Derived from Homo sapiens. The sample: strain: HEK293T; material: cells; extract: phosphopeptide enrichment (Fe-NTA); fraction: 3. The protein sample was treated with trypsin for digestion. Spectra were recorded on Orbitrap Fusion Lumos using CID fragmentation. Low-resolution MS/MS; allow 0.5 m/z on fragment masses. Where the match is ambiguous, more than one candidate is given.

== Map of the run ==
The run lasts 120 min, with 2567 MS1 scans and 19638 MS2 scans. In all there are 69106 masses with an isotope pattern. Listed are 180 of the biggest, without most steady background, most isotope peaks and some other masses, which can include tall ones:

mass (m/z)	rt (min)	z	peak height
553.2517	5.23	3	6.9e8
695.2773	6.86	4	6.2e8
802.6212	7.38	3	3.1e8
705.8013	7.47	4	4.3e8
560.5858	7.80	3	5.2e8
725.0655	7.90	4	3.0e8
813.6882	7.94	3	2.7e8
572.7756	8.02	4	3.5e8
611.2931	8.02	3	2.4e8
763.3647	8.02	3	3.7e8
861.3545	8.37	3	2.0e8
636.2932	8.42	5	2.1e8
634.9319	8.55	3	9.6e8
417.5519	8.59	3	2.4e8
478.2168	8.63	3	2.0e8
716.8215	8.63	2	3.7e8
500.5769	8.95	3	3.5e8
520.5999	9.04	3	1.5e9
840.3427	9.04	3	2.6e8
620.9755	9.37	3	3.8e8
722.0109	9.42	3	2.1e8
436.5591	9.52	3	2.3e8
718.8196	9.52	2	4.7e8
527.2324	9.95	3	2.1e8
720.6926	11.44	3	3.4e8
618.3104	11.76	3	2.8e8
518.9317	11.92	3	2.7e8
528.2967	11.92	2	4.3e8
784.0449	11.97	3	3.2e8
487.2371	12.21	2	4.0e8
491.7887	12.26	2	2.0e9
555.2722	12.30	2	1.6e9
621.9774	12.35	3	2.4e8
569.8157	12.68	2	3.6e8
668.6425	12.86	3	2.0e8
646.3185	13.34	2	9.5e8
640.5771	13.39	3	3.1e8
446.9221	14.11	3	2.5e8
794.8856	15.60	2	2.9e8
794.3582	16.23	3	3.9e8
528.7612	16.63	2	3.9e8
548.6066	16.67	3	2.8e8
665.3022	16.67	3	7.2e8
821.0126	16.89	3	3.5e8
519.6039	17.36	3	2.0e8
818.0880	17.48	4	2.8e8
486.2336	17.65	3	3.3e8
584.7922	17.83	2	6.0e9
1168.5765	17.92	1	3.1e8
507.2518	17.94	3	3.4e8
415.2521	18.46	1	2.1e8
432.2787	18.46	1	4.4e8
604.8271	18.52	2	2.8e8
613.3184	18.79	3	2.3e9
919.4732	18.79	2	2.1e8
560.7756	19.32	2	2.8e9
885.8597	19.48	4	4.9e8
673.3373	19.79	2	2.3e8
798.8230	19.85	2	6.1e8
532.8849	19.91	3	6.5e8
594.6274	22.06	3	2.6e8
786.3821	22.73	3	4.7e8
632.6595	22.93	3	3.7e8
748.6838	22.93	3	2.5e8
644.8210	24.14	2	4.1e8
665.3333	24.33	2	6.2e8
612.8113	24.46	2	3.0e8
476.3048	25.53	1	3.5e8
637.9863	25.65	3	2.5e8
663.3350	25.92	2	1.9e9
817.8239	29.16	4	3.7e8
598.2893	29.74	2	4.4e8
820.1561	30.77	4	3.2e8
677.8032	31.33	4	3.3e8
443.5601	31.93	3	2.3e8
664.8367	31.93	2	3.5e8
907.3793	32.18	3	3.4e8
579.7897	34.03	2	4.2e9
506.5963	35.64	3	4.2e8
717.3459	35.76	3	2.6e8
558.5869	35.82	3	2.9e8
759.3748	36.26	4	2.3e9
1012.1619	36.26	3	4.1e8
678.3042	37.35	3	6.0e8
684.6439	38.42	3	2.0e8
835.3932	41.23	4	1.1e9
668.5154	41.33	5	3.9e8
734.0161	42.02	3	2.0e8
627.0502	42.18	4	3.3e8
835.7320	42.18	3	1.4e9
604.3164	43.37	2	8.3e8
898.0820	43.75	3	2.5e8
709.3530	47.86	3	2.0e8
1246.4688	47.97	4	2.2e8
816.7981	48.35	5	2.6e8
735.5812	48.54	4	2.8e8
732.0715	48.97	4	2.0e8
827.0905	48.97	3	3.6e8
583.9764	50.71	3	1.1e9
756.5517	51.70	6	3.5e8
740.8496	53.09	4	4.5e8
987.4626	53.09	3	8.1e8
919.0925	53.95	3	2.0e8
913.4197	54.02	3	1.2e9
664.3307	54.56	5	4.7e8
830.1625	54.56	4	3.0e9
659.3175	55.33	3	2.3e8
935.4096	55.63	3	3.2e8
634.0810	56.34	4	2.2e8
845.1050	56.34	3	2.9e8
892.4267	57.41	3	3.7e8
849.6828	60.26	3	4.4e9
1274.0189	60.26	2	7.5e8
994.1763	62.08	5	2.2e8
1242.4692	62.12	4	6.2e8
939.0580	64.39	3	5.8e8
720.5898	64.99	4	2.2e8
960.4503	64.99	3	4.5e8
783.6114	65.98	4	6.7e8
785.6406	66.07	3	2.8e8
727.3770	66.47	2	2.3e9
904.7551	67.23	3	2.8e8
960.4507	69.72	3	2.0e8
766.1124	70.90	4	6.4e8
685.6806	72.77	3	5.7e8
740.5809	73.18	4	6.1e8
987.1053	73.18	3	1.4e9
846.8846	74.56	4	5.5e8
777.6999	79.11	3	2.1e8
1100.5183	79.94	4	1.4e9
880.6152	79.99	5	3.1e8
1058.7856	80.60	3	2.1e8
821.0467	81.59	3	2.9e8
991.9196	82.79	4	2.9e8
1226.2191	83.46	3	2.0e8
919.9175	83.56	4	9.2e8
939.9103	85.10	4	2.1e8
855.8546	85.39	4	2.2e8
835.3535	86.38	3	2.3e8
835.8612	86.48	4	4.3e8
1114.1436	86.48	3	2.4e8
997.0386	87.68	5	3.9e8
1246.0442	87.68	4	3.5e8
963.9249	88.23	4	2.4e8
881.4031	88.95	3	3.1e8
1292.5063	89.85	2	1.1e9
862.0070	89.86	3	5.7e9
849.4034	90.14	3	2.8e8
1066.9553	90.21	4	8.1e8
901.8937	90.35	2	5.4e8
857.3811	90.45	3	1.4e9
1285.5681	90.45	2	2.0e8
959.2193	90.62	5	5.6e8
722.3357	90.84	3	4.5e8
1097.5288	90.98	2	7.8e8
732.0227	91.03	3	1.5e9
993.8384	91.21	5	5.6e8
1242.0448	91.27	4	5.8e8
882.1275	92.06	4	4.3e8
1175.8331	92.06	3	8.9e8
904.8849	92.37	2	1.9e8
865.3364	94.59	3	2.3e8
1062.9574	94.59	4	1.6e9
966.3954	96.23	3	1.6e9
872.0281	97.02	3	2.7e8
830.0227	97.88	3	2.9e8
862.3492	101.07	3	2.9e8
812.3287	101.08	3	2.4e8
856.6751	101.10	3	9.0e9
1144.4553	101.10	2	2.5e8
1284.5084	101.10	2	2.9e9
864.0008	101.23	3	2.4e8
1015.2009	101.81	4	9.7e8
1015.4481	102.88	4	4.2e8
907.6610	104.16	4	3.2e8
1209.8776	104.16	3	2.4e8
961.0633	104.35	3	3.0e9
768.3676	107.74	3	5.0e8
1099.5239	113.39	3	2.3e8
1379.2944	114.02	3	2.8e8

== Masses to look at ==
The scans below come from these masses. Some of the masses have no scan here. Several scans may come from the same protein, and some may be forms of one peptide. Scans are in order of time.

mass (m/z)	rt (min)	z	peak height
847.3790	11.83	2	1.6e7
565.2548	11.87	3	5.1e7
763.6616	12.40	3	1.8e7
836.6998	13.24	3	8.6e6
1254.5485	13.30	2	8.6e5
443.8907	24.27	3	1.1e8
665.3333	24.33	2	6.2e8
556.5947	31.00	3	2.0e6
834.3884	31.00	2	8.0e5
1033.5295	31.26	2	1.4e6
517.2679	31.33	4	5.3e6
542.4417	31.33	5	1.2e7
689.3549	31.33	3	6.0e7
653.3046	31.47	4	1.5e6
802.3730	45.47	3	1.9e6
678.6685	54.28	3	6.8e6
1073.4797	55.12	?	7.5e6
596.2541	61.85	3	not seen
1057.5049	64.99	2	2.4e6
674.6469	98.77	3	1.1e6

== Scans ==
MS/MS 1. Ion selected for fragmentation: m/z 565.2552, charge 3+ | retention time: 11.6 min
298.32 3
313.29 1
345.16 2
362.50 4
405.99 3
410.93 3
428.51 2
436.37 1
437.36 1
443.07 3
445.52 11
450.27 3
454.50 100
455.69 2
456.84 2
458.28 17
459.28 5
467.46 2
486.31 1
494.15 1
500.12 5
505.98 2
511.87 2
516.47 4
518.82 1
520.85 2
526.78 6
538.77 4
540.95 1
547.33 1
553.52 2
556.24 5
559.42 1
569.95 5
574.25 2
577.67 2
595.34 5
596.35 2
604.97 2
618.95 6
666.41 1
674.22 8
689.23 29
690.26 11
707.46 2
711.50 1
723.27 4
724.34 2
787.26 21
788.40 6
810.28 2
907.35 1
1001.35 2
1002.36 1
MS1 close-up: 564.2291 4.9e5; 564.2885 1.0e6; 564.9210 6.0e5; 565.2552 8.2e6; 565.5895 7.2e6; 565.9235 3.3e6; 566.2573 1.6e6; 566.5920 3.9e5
Peak identities: 458.28 y4, 595.34 y5 +H, 298.32 y5 2+, 723.27 y7 +GA, 362.50 y7 2+, 405.99 y8 2+ +S, 454.50 y9 2+ +P, 511.87 y10 2+ +D, 787.26 b5, 569.95 b10-H3PO4 2+, 689.23 y13 2+ or b5-H3PO4, 459.28 y4 13C, 596.35 y5 13C, 724.34 y7 13C, 788.40 b5 13C
Candidate: [+229.1629]-SGS[+79.9663]MDPSGAHPSVR
Posterior probability: 0.75
Other possibilities: [+229.1629]-S[+79.9663]GSMDPSGAHPSVR 0.20
These differ only in where the modification sits.

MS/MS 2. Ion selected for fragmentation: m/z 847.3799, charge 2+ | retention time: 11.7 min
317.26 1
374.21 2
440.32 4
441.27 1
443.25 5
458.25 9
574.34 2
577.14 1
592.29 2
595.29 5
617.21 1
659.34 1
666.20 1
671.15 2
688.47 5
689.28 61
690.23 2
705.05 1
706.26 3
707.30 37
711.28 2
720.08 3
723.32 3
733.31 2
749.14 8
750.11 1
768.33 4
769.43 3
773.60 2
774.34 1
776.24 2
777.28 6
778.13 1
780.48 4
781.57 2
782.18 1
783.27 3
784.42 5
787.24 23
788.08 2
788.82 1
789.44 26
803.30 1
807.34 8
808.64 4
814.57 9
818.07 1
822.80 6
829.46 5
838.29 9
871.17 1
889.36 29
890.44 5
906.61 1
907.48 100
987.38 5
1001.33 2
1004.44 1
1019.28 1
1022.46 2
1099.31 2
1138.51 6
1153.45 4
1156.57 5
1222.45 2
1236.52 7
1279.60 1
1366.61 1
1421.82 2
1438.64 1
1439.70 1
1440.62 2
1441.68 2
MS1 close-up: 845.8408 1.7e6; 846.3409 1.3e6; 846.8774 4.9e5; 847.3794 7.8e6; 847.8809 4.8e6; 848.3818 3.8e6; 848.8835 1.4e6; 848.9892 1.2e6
Peak identities: 458.25 y4, 595.29 y5 +H, 723.32 y7 +GA, 907.48 y9 +PS, 1153.45 y11 +MD, 374.21 b2 +[+229.1629]-SG, 787.24 b5 +S[+79.9663]MD, 1099.31 b9, 1236.52 b10 +H, 440.32 y4-H2O, 706.26 y7-NH3, 889.36 y9-H2O, 1222.45 y12-H3PO4, 1279.60 y13-H3PO4, 443.25 b3-H3PO4, 574.34 b4-H3PO4, 689.28 b5-H3PO4, 1001.33 b9-H3PO4, 1138.51 b10-H3PO4, 838.29 parent-H2O 2+, 690.23 b5-H3PO4 13C, 788.08 b5 13C
Candidate: [+229.1629]-SGS[+79.9663]MDPSGAHPSVR
Posterior probability: 0.65
Other possibilities: [+229.1629]-S[+79.9663]GSMDPSGAHPSVR 0.20; [+229.1629]-SGSMDPS[+79.9663]GAHPSVR 0.15
These differ only in where the modification sits.

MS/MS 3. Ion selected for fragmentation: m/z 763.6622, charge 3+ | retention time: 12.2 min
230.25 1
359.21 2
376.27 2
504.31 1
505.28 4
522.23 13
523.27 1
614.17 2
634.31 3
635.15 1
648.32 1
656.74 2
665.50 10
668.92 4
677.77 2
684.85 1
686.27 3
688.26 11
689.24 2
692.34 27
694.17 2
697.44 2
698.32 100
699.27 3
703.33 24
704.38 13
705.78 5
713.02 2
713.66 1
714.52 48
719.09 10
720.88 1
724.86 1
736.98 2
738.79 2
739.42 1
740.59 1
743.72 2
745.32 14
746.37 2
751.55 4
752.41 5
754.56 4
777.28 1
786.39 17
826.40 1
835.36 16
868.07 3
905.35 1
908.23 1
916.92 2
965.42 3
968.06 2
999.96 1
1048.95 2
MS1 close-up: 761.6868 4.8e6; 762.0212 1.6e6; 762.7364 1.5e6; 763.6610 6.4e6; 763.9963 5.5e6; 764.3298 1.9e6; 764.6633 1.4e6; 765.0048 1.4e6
Peak identities: 522.23 y4, 786.39 y6 +PS[+79.9663], 359.21 b1 +[+229.1629]-E, 668.92 b10 2+, 688.26 y6-H3PO4, 703.33 b11-H3PO4 2+, 835.36 b13-H3PO4 2+, 965.42 b15-H3PO4 2+, 1048.95 b16-H2O 2+, 523.27 y4 13C
Candidate: [+229.1629]-EPSAYQSSTRS[+79.9663]PS[+79.9663]PYSR
Posterior probability: 0.90
Other possibilities: none close

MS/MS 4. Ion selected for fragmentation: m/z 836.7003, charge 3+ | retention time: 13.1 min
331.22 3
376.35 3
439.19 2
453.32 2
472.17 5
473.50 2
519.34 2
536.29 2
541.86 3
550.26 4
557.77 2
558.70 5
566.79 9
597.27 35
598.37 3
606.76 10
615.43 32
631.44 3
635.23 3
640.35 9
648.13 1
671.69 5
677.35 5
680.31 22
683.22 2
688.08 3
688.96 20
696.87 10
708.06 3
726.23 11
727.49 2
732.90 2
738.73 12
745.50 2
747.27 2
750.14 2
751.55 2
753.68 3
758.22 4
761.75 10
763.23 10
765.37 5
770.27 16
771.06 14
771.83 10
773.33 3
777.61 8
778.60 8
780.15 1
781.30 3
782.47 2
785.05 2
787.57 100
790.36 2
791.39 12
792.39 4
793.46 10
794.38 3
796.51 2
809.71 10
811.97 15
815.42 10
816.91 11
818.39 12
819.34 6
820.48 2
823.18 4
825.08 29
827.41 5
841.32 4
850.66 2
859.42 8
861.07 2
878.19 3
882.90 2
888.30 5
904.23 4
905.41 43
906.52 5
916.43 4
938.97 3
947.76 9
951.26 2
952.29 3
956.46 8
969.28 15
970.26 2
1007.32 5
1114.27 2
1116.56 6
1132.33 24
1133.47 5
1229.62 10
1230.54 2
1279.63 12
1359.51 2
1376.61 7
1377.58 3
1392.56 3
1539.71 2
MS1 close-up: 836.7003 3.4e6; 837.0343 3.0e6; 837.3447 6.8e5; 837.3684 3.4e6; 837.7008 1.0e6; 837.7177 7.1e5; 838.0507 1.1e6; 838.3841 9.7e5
Peak identities: 597.27 y4, 726.23 y5 +E, 841.32 y6 +D, 969.28 y7 +Q, 1132.33 y8 +Y, 566.79 y8 2+, 1279.63 y9 +M[+15.9949], 640.35 y9 2+, 1392.56 y10 +L, 696.87 y10 2+, 753.68 y11 2+ +N, 859.42 y13 2+ +NP, 916.43 y14 2+ +N, 519.34 b3 +[+229.1629]-TTS, 677.35 b5 +SA, 791.39 b6 +N, 905.41 b7 +N, 1116.56 b9 +PN, 558.70 b9 2+, 1229.62 b10 +L, 615.43 b10 2+, 1376.61 b11 +M[+15.9949], 688.96 b11 2+, 1539.71 b12 +Y, 770.27 b12 2+, 956.46 b15 2+ +QDE, 823.18 y6-H2O, 951.26 y7-H2O, 793.46 y12-H2O 2+, 773.33 b6-H2O, 680.31 b11-H2O 2+ or b11-NH3 2+, 598.37 y4 13C, 792.39 b6 13C, 906.52 b7 13C, 970.26 y7 13C, 1133.47 y8 13C, 1230.54 b10 13C, 1377.58 b11 13C
Candidate: [+229.1629]-TTSSANNPNLM[+15.9949]YQDEC[+47.9847]DRR
Posterior probability: 0.85
Other possibilities: something else 0.15

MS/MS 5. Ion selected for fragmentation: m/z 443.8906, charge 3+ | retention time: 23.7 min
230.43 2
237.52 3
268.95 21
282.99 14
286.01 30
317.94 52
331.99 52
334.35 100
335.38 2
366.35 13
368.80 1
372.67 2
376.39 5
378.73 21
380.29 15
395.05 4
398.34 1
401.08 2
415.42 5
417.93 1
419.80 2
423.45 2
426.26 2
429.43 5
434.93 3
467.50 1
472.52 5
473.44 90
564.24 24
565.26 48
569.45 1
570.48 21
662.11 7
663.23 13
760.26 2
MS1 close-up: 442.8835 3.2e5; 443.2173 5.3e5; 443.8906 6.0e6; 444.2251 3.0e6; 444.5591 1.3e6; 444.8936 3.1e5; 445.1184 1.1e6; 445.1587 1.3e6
Peak identities: 376.39 y1 +K[+229.1629], 473.44 y2 +P, 570.48 y3 +P, 286.01 y3 2+, 334.35 y4 2+ +P, 663.23 b3 +[+229.1629]-S[+79.9663]VS[+79.9663], 760.26 b4 +P, 398.34 b2-H3PO4, 565.26 b3-H3PO4, 331.99 b4-H3PO4 2+, 380.29 b5-H3PO4 2+
Candidate: [+229.1629]-S[+79.9663]VS[+79.9663]PPPK[+229.1629]
Posterior probability: 0.99
Other possibilities: none close

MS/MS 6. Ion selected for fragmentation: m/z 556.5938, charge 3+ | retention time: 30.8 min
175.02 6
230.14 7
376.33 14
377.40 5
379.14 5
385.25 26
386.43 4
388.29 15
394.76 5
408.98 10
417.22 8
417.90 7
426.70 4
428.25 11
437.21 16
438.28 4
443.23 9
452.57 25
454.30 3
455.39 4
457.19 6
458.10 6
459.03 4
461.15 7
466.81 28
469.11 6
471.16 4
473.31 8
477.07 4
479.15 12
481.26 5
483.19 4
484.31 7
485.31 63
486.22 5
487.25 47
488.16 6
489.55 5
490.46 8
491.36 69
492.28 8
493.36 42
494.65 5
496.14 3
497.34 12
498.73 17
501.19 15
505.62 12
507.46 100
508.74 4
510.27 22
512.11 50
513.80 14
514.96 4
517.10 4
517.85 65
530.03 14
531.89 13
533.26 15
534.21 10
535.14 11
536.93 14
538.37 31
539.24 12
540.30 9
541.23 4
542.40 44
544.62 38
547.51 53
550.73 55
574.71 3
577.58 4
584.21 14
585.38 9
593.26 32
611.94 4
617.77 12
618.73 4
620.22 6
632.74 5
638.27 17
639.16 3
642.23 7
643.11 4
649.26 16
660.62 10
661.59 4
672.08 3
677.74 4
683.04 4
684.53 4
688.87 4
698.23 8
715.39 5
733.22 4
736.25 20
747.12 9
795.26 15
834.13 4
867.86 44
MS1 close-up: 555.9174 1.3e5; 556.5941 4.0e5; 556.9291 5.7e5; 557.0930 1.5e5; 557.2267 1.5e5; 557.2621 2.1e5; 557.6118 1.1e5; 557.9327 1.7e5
Peak identities: 175.02 y1 +R, 385.25 y3 +PI, 649.26 y5 +PS[+79.9663], 736.25 y6 +S, 437.21 y7 2+ +H, 542.40 y9 2+ +PL, 795.26 b5, 466.81 b6 2+ +H, 454.30 y4-H3PO4, 535.14 y4-NH3, 638.27 y6-H3PO4, 388.29 y7-H3PO4 2+, 487.25 b3-H3PO4, 417.90 b6-H3PO4 2+, 501.19 b7-H2O 2+, 593.26 b9-H3PO4 2+, 376.33 a2, 493.36 y9-H3PO4 2+ or y8 2+, 510.27 b7 2+ or b8-H3PO4 2+, 584.21 b4-H3PO4 or y10-H3PO4 2+, 550.73 parent-H2O 3+, 386.43 y3 13C, 488.16 b3-H3PO4 13C, 639.16 y6-H3PO4 13C
Candidate: [+229.1629]-SST[+79.9663]PLHSPS[+79.9663]PIR
Posterior probability: 0.75
Other possibilities: [+229.1629]-SS[+79.9663]TPLHSPS[+79.9663]PIR 0.10; [+229.1629]-S[+79.9663]STPLHSPS[+79.9663]PIR 0.05
These differ only in where the modification sits.

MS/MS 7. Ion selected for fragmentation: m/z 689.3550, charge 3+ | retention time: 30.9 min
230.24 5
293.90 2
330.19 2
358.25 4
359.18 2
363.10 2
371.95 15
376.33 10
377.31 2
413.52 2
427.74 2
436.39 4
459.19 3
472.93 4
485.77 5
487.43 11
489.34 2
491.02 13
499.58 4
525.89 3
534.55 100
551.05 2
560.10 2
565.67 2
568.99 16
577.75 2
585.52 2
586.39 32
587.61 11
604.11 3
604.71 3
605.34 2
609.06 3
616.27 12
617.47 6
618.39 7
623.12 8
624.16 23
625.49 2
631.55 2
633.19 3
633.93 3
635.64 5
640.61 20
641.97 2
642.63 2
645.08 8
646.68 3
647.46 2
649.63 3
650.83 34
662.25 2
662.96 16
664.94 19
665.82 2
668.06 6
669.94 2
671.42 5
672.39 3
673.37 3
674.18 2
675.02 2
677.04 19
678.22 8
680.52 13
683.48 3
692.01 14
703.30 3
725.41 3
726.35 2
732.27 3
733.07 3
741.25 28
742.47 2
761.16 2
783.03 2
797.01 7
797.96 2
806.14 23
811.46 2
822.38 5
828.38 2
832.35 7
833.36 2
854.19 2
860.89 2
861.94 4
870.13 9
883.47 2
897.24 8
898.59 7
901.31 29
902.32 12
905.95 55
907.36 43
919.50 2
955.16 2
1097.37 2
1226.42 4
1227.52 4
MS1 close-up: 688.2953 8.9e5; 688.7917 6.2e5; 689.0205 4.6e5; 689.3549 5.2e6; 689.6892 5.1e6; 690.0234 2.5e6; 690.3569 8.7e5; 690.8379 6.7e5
Peak identities: 376.33 y1 +K[+229.1629], 489.34 y2 +L, 586.39 y3 +P, 371.95 y4 2+ +R, 534.55 y7 2+ +PVE, 487.43 b2 +[+229.1629]-QE, 616.27 b3 +E, 703.30 b4 +S, 832.35 b5 +E, 662.96 b9 2+, 568.99 y8-H3PO4 2+, 677.04 y10-H3PO4 2+, 806.14 y12-H3PO4 2+, 901.31 b6-H3PO4, 692.01 b10-H3PO4 2+, 797.01 b12-H3PO4 2+, 741.25 b10 2+ or y11-H3PO4 2+, 377.31 y1 13C, 833.36 b5 13C, 902.32 b6-H3PO4 13C
Candidate: [+229.1629]-QEESES[+79.9663]PVERPLK[+229.1629]
Posterior probability: 0.98
Other possibilities: none close

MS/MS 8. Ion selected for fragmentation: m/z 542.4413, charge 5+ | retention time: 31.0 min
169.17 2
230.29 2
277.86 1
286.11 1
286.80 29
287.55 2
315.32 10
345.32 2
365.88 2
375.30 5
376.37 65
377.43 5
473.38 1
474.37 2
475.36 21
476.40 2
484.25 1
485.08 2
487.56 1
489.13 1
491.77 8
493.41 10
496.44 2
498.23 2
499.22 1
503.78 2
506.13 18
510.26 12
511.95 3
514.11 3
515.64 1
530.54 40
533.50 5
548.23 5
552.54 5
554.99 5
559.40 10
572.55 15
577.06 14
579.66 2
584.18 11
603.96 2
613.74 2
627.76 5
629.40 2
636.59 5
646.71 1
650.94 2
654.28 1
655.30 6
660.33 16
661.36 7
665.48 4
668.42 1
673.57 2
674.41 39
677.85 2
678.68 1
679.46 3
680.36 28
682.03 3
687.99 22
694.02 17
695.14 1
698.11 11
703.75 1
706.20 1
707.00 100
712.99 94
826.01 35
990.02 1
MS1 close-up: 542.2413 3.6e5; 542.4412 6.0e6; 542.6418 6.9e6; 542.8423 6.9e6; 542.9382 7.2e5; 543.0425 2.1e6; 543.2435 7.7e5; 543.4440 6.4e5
Peak identities: 376.37 y1 +K[+229.1629], 475.36 y2 +V, 572.55 y3 +P, 286.80 y3 2+, 315.32 y4 2+ +G, 533.50 y13 3+, 613.74 b8 2+, 694.02 b16 3+, 698.11 b10-H3PO4 2+, 627.76 b15-H3PO4 3+, 660.33 b15 3+ or y16 3+, 712.99 b18-H3PO4 3+ or b17 3+, 476.40 y2 13C
Candidate: [+229.1629]-FAS[+79.9663]DDEHDEHDENGATGPVK[+229.1629]
Posterior probability: 0.80
Other possibilities: [+229.1629]-FASDDEHDEHDENGAT[+79.9663]GPVK[+229.1629] 0.20
These differ only in where the modification sits.

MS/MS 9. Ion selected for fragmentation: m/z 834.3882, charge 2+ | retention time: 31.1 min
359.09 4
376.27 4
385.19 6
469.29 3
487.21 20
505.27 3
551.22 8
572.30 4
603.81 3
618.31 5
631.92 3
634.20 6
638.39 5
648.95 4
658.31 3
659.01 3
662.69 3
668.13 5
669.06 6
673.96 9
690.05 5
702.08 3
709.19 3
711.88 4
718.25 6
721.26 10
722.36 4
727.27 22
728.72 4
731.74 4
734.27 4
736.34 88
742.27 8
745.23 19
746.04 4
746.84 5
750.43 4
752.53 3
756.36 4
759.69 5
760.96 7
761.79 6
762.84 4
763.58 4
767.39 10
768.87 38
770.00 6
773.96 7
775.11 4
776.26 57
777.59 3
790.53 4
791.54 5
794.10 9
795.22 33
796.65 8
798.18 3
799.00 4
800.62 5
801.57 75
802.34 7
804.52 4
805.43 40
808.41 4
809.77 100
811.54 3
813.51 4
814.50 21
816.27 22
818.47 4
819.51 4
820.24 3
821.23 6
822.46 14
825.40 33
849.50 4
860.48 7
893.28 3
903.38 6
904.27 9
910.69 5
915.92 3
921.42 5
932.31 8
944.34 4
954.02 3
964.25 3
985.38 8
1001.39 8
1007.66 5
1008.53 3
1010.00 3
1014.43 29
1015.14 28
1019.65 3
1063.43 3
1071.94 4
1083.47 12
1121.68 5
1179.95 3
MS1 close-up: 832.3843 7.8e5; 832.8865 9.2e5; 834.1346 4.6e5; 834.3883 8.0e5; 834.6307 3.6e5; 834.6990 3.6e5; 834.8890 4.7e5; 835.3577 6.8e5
Peak identities: 385.19 y3 +PIR, 736.34 y6 +SPS[+79.9663], 1083.47 y9 +PLH, 795.22 b5, 932.31 b6 +H, 551.22 y5-H3PO4, 638.39 y6-H3PO4, 718.25 y6-H2O, 985.38 y9-H3PO4, 487.21 b3-H3PO4, 921.42 b7-H3PO4, 1001.39 b7-H2O, 767.39 a5, 904.27 a6, 825.40 parent-H2O 2+
Candidate: [+229.1629]-SST[+79.9663]PLHSPS[+79.9663]PIR
Posterior probability: 0.70
Other possibilities: [+229.1629]-S[+79.9663]STPLHSPS[+79.9663]PIR 0.15; [+229.1629]-SS[+79.9663]TPLHSPS[+79.9663]PIR 0.10
These differ only in where the modification sits.

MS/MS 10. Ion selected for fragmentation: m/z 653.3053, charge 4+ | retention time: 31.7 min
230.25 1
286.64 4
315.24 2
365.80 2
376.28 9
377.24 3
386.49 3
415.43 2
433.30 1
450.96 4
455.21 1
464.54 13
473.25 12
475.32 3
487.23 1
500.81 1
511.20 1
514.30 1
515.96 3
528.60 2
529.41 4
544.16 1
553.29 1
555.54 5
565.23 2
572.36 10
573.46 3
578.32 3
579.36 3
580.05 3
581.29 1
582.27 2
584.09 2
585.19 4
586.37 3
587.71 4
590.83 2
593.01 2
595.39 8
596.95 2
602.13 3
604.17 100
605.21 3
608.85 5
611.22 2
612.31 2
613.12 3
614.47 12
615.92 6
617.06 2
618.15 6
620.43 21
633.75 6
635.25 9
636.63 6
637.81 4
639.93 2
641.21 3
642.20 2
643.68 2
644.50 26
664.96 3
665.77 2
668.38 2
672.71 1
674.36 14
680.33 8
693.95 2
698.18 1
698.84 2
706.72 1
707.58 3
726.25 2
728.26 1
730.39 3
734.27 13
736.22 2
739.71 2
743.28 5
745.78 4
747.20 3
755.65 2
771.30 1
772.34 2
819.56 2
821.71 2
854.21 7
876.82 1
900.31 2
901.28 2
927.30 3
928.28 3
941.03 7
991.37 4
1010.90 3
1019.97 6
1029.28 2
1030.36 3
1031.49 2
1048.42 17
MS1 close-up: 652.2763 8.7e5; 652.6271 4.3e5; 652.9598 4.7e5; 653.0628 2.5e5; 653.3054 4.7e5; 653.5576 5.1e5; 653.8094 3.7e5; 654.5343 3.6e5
Peak identities: no assignments
Candidate: none found

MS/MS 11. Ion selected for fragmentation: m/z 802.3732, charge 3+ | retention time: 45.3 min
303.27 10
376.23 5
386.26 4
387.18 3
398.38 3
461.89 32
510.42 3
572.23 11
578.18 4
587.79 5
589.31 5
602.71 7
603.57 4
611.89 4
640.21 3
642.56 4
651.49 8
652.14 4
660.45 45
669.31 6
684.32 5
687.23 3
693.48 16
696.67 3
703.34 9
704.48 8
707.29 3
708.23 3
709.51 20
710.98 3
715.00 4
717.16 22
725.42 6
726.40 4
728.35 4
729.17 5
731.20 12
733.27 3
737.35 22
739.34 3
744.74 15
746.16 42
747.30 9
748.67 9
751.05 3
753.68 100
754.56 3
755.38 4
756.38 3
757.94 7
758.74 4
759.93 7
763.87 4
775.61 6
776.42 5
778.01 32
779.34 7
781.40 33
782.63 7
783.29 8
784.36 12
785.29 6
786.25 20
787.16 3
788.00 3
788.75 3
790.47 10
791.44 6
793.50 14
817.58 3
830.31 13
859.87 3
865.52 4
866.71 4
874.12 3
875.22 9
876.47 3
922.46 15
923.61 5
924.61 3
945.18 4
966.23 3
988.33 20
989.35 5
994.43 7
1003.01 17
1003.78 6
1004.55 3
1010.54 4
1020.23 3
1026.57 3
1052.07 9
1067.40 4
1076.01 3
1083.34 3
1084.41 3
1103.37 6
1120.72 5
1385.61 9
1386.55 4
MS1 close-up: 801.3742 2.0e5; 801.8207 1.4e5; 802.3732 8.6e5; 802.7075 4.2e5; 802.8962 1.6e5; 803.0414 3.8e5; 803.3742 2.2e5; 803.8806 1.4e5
Peak identities: 303.27 y3 +GAR, 578.18 y5 +C[+57.0215]D, 746.16 y7 +PA, 875.22 y8 +E, 988.33 y9 +L, 1103.37 y10 +D, 1385.61 y13 +PGQ, 693.48 y13 2+, 386.26 b1 +[+229.1629]-R, 725.42 b4 +PLE, 709.51 b11 2+, 994.43 b16 2+, 1052.07 b17 2+ +D, 707.29 b4-H2O, 922.46 b7-H3PO4, 461.89 b7-H3PO4 2+, 602.71 b10-H3PO4 2+, 660.45 b11-H3PO4 2+, 717.16 b12-H3PO4 2+, 781.40 b13-H3PO4 2+, 865.52 b15-H3PO4 2+, 1003.01 b17-H3PO4 2+, 830.31 b13 2+ or b14-H3PO4 2+, 747.30 y7 13C, 923.61 b7-H3PO4 13C, 989.35 y9 13C, 1386.55 y13 13C
Candidate: [+229.1629]-RPLEAGS[+79.9663]PGQDLEPAC[+57.0215]DGAR
Posterior probability: 0.99
Other possibilities: none close

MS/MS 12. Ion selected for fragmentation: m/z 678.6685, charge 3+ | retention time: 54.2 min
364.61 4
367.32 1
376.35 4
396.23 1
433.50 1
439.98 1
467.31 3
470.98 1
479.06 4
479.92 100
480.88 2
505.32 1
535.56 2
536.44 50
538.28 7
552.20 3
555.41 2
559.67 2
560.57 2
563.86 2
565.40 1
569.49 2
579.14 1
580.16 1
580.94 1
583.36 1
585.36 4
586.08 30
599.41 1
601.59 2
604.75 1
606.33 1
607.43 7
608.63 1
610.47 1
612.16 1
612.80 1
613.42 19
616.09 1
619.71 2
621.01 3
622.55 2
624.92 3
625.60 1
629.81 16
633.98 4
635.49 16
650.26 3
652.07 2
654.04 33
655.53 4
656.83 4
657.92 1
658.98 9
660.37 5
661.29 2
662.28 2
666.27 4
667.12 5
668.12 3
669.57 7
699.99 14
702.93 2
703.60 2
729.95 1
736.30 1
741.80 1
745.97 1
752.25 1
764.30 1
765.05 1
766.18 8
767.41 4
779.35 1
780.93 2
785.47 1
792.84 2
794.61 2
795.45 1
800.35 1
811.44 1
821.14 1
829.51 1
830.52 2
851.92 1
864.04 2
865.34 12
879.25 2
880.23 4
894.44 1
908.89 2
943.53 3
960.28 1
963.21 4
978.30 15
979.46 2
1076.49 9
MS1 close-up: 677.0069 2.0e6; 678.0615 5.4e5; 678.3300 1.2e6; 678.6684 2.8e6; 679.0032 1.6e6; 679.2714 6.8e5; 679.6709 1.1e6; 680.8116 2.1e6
Peak identities: no assignments
Candidate: no reliable match

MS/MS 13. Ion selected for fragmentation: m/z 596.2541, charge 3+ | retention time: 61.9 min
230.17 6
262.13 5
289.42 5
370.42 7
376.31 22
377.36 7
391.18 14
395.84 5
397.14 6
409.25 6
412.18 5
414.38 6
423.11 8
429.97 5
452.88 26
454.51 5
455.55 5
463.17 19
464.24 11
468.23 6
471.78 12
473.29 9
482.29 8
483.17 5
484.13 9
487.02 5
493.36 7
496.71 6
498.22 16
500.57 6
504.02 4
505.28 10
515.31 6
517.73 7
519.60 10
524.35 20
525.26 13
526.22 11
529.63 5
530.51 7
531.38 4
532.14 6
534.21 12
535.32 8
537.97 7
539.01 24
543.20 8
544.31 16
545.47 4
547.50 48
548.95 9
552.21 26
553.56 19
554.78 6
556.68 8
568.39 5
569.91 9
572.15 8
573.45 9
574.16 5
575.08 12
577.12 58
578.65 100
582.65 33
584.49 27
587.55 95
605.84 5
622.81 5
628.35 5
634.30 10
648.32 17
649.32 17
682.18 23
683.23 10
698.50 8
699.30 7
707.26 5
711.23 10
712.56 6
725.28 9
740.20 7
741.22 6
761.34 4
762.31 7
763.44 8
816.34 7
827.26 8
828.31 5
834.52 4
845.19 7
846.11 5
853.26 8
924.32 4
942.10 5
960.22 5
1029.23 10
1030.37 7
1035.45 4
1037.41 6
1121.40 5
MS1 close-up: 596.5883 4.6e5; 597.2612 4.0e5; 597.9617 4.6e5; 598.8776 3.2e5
Peak identities: 262.13 y2 +SR, 391.18 y3 +E, 577.12 y4 +W, 740.20 y5 +Y, 553.56 y8 2+ +YDS, 397.14 b1 +[+229.1629]-S[+79.9663], 682.18 b4 +VDA, 845.19 b5 +Y, 960.22 b6 +D, 524.35 b7 2+ +S, 763.44 b10 2+ +YWE, 544.31 y8-H2O 2+, 556.68 b8-H3PO4 2+, 468.23 a2, 471.78 y7 2+ or b6-H2O 2+, 827.26 y6 or b5-H2O, 683.23 b4 13C, 846.11 b5 13C
Candidate: [+229.1629]-S[+79.9663]VDAYDSYWESR
Posterior probability: 0.80
Other possibilities: [+229.1629]-SVDAY[+79.9663]DSYWESR 0.20
These differ only in where the modification sits.

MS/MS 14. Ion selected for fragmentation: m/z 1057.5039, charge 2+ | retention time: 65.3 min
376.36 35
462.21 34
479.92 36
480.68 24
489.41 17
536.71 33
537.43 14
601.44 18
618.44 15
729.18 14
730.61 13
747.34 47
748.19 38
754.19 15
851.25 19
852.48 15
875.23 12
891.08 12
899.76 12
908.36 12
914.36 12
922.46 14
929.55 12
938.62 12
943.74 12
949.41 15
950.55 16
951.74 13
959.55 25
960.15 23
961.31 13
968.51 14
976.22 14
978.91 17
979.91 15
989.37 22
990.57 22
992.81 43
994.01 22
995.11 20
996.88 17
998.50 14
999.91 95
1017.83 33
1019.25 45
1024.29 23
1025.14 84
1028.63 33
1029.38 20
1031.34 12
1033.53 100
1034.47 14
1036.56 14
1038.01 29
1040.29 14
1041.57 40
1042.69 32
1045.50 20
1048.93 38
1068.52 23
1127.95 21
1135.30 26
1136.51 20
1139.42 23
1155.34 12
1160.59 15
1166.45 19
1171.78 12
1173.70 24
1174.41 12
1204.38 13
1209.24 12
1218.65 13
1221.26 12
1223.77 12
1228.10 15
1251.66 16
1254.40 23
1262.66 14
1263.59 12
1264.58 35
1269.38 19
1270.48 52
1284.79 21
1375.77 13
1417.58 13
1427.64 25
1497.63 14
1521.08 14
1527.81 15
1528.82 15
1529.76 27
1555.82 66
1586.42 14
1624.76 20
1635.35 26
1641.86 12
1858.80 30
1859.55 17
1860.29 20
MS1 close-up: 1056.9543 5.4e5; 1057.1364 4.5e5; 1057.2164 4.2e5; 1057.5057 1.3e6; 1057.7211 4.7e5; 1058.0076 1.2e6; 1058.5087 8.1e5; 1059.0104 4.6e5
Peak identities: 376.36 y1 +K[+229.1629], 489.41 y2 +L, 618.44 y3 +E, 747.34 y4 +E, 949.41 y6 +SD, 1497.63 y12, 851.25 b5, 908.36 b6 +G, 601.44 y3-NH3, 462.21 b2-H3PO4, 968.51 b8-H3PO4, 1527.81 b13-H3PO4, 1048.93 parent-H2O 2+, 1528.82 b13-H3PO4 13C
Candidate: [+229.1629]-YS[+79.9663]GAYGASVSDEELK[+229.1629]
Posterior probability: 0.90
Other possibilities: none close

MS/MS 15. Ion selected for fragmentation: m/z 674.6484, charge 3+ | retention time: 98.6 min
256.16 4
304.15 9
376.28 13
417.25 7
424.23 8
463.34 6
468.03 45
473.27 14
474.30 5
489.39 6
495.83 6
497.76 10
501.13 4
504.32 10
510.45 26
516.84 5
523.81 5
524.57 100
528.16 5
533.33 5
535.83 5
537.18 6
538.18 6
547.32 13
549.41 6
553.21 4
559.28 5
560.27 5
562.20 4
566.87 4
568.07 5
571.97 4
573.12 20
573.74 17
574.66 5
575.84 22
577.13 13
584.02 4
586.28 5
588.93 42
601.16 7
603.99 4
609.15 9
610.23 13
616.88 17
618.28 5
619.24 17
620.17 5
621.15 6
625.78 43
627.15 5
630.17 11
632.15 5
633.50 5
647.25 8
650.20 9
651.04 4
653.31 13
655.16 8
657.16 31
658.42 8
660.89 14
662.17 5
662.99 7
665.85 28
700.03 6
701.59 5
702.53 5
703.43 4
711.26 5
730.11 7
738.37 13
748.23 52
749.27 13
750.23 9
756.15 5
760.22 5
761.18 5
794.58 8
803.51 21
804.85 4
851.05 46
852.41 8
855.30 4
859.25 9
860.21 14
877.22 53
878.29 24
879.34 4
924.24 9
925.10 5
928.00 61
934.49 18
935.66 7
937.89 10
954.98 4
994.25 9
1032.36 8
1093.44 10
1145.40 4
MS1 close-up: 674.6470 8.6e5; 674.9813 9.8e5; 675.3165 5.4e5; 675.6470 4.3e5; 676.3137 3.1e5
Peak identities: 304.15 y2 +ER, 417.25 y3 +I, 504.32 y4 +S, 619.24 y5 +D, 748.23 y6 +E, 877.22 y7 +E, 495.83 y8 2+ +L, 586.28 y9 2+ +T[+79.9663], 609.15 b3 +[+229.1629]-TFM, 738.37 b4 +E, 1032.36 b6 +IT[+79.9663], 1145.40 b7 +L, 573.12 b7 2+, 803.51 b11 2+, 924.24 b13 2+ +IE, 601.16 y5-H2O, 537.18 y9-H3PO4 2+, 577.13 y9-H2O 2+, 658.42 y11-H3PO4 2+, 934.49 b6-H3PO4, 524.57 b7-H3PO4 2+, 588.93 b8-H3PO4 2+, 653.31 b9-H3PO4 2+, 851.05 b12-H2O 2+ or b5, 860.21 b12 2+ or y7-NH3, 620.17 y5 13C, 749.27 y6 13C, 878.29 y7 13C, 935.66 b6-H3PO4 13C
Candidate: [+229.1629]-TFMEIT[+79.9663]LEEDSIER
Posterior probability: 0.99
Other possibilities: none close

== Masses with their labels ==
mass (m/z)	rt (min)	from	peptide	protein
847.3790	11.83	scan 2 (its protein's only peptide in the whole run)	[+229.1629]-SGS[+79.9663]MDPSGAHPSVR (site uncertain)	KHDRBS1 (rests on one peptide)
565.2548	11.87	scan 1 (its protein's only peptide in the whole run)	[+229.1629]-SGS[+79.9663]MDPSGAHPSVR (site uncertain)	KHDRBS1 (rests on one peptide)
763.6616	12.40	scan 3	[+229.1629]-EPSAYQSSTRS[+79.9663]PS[+79.9663]PYSR	CDK12
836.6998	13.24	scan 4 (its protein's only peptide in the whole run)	[+229.1629]-TTSSANNPNLM[+15.9949]YQDEC[+47.9847]DRR	DDX17 (rests on one peptide)
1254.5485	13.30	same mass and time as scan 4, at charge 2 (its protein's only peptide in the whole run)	[+229.1629]-TTSSANNPNLM[+15.9949]YQDEC[+47.9847]DRR	DDX17 (rests on one peptide)
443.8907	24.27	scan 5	[+229.1629]-S[+79.9663]VS[+79.9663]PPPK[+229.1629]	SRSF6
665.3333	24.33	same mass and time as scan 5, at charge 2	[+229.1629]-S[+79.9663]VS[+79.9663]PPPK[+229.1629]	SRSF6
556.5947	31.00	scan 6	[+229.1629]-SST[+79.9663]PLHSPS[+79.9663]PIR (site uncertain)	BAG3
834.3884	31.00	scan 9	[+229.1629]-SST[+79.9663]PLHSPS[+79.9663]PIR (site uncertain)	BAG3
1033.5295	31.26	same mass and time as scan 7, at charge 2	[+229.1629]-QEESES[+79.9663]PVERPLK[+229.1629]	SRPK1
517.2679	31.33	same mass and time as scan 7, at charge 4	[+229.1629]-QEESES[+79.9663]PVERPLK[+229.1629]	SRPK1
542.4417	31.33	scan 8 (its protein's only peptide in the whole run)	[+229.1629]-FAS[+79.9663]DDEHDEHDENGATGPVK[+229.1629] (site uncertain)	SSB (rests on one peptide)
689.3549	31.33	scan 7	[+229.1629]-QEESES[+79.9663]PVERPLK[+229.1629]	SRPK1
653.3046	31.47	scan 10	unassigned	-
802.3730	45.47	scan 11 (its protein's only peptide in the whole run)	[+229.1629]-RPLEAGS[+79.9663]PGQDLEPAC[+57.0215]DGAR	FBRSL1 (rests on one peptide)
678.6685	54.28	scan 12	unassigned	-
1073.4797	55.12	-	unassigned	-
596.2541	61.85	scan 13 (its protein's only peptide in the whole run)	[+229.1629]-S[+79.9663]VDAYDSYWESR (site uncertain)	SPATA2 (rests on one peptide)
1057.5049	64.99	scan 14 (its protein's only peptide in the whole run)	[+229.1629]-YS[+79.9663]GAYGASVSDEELK[+229.1629]	CHCHD3 (rests on one peptide)
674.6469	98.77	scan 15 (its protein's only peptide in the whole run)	[+229.1629]-TFMEIT[+79.9663]LEEDSIER	NCAPG2 (rests on one peptide)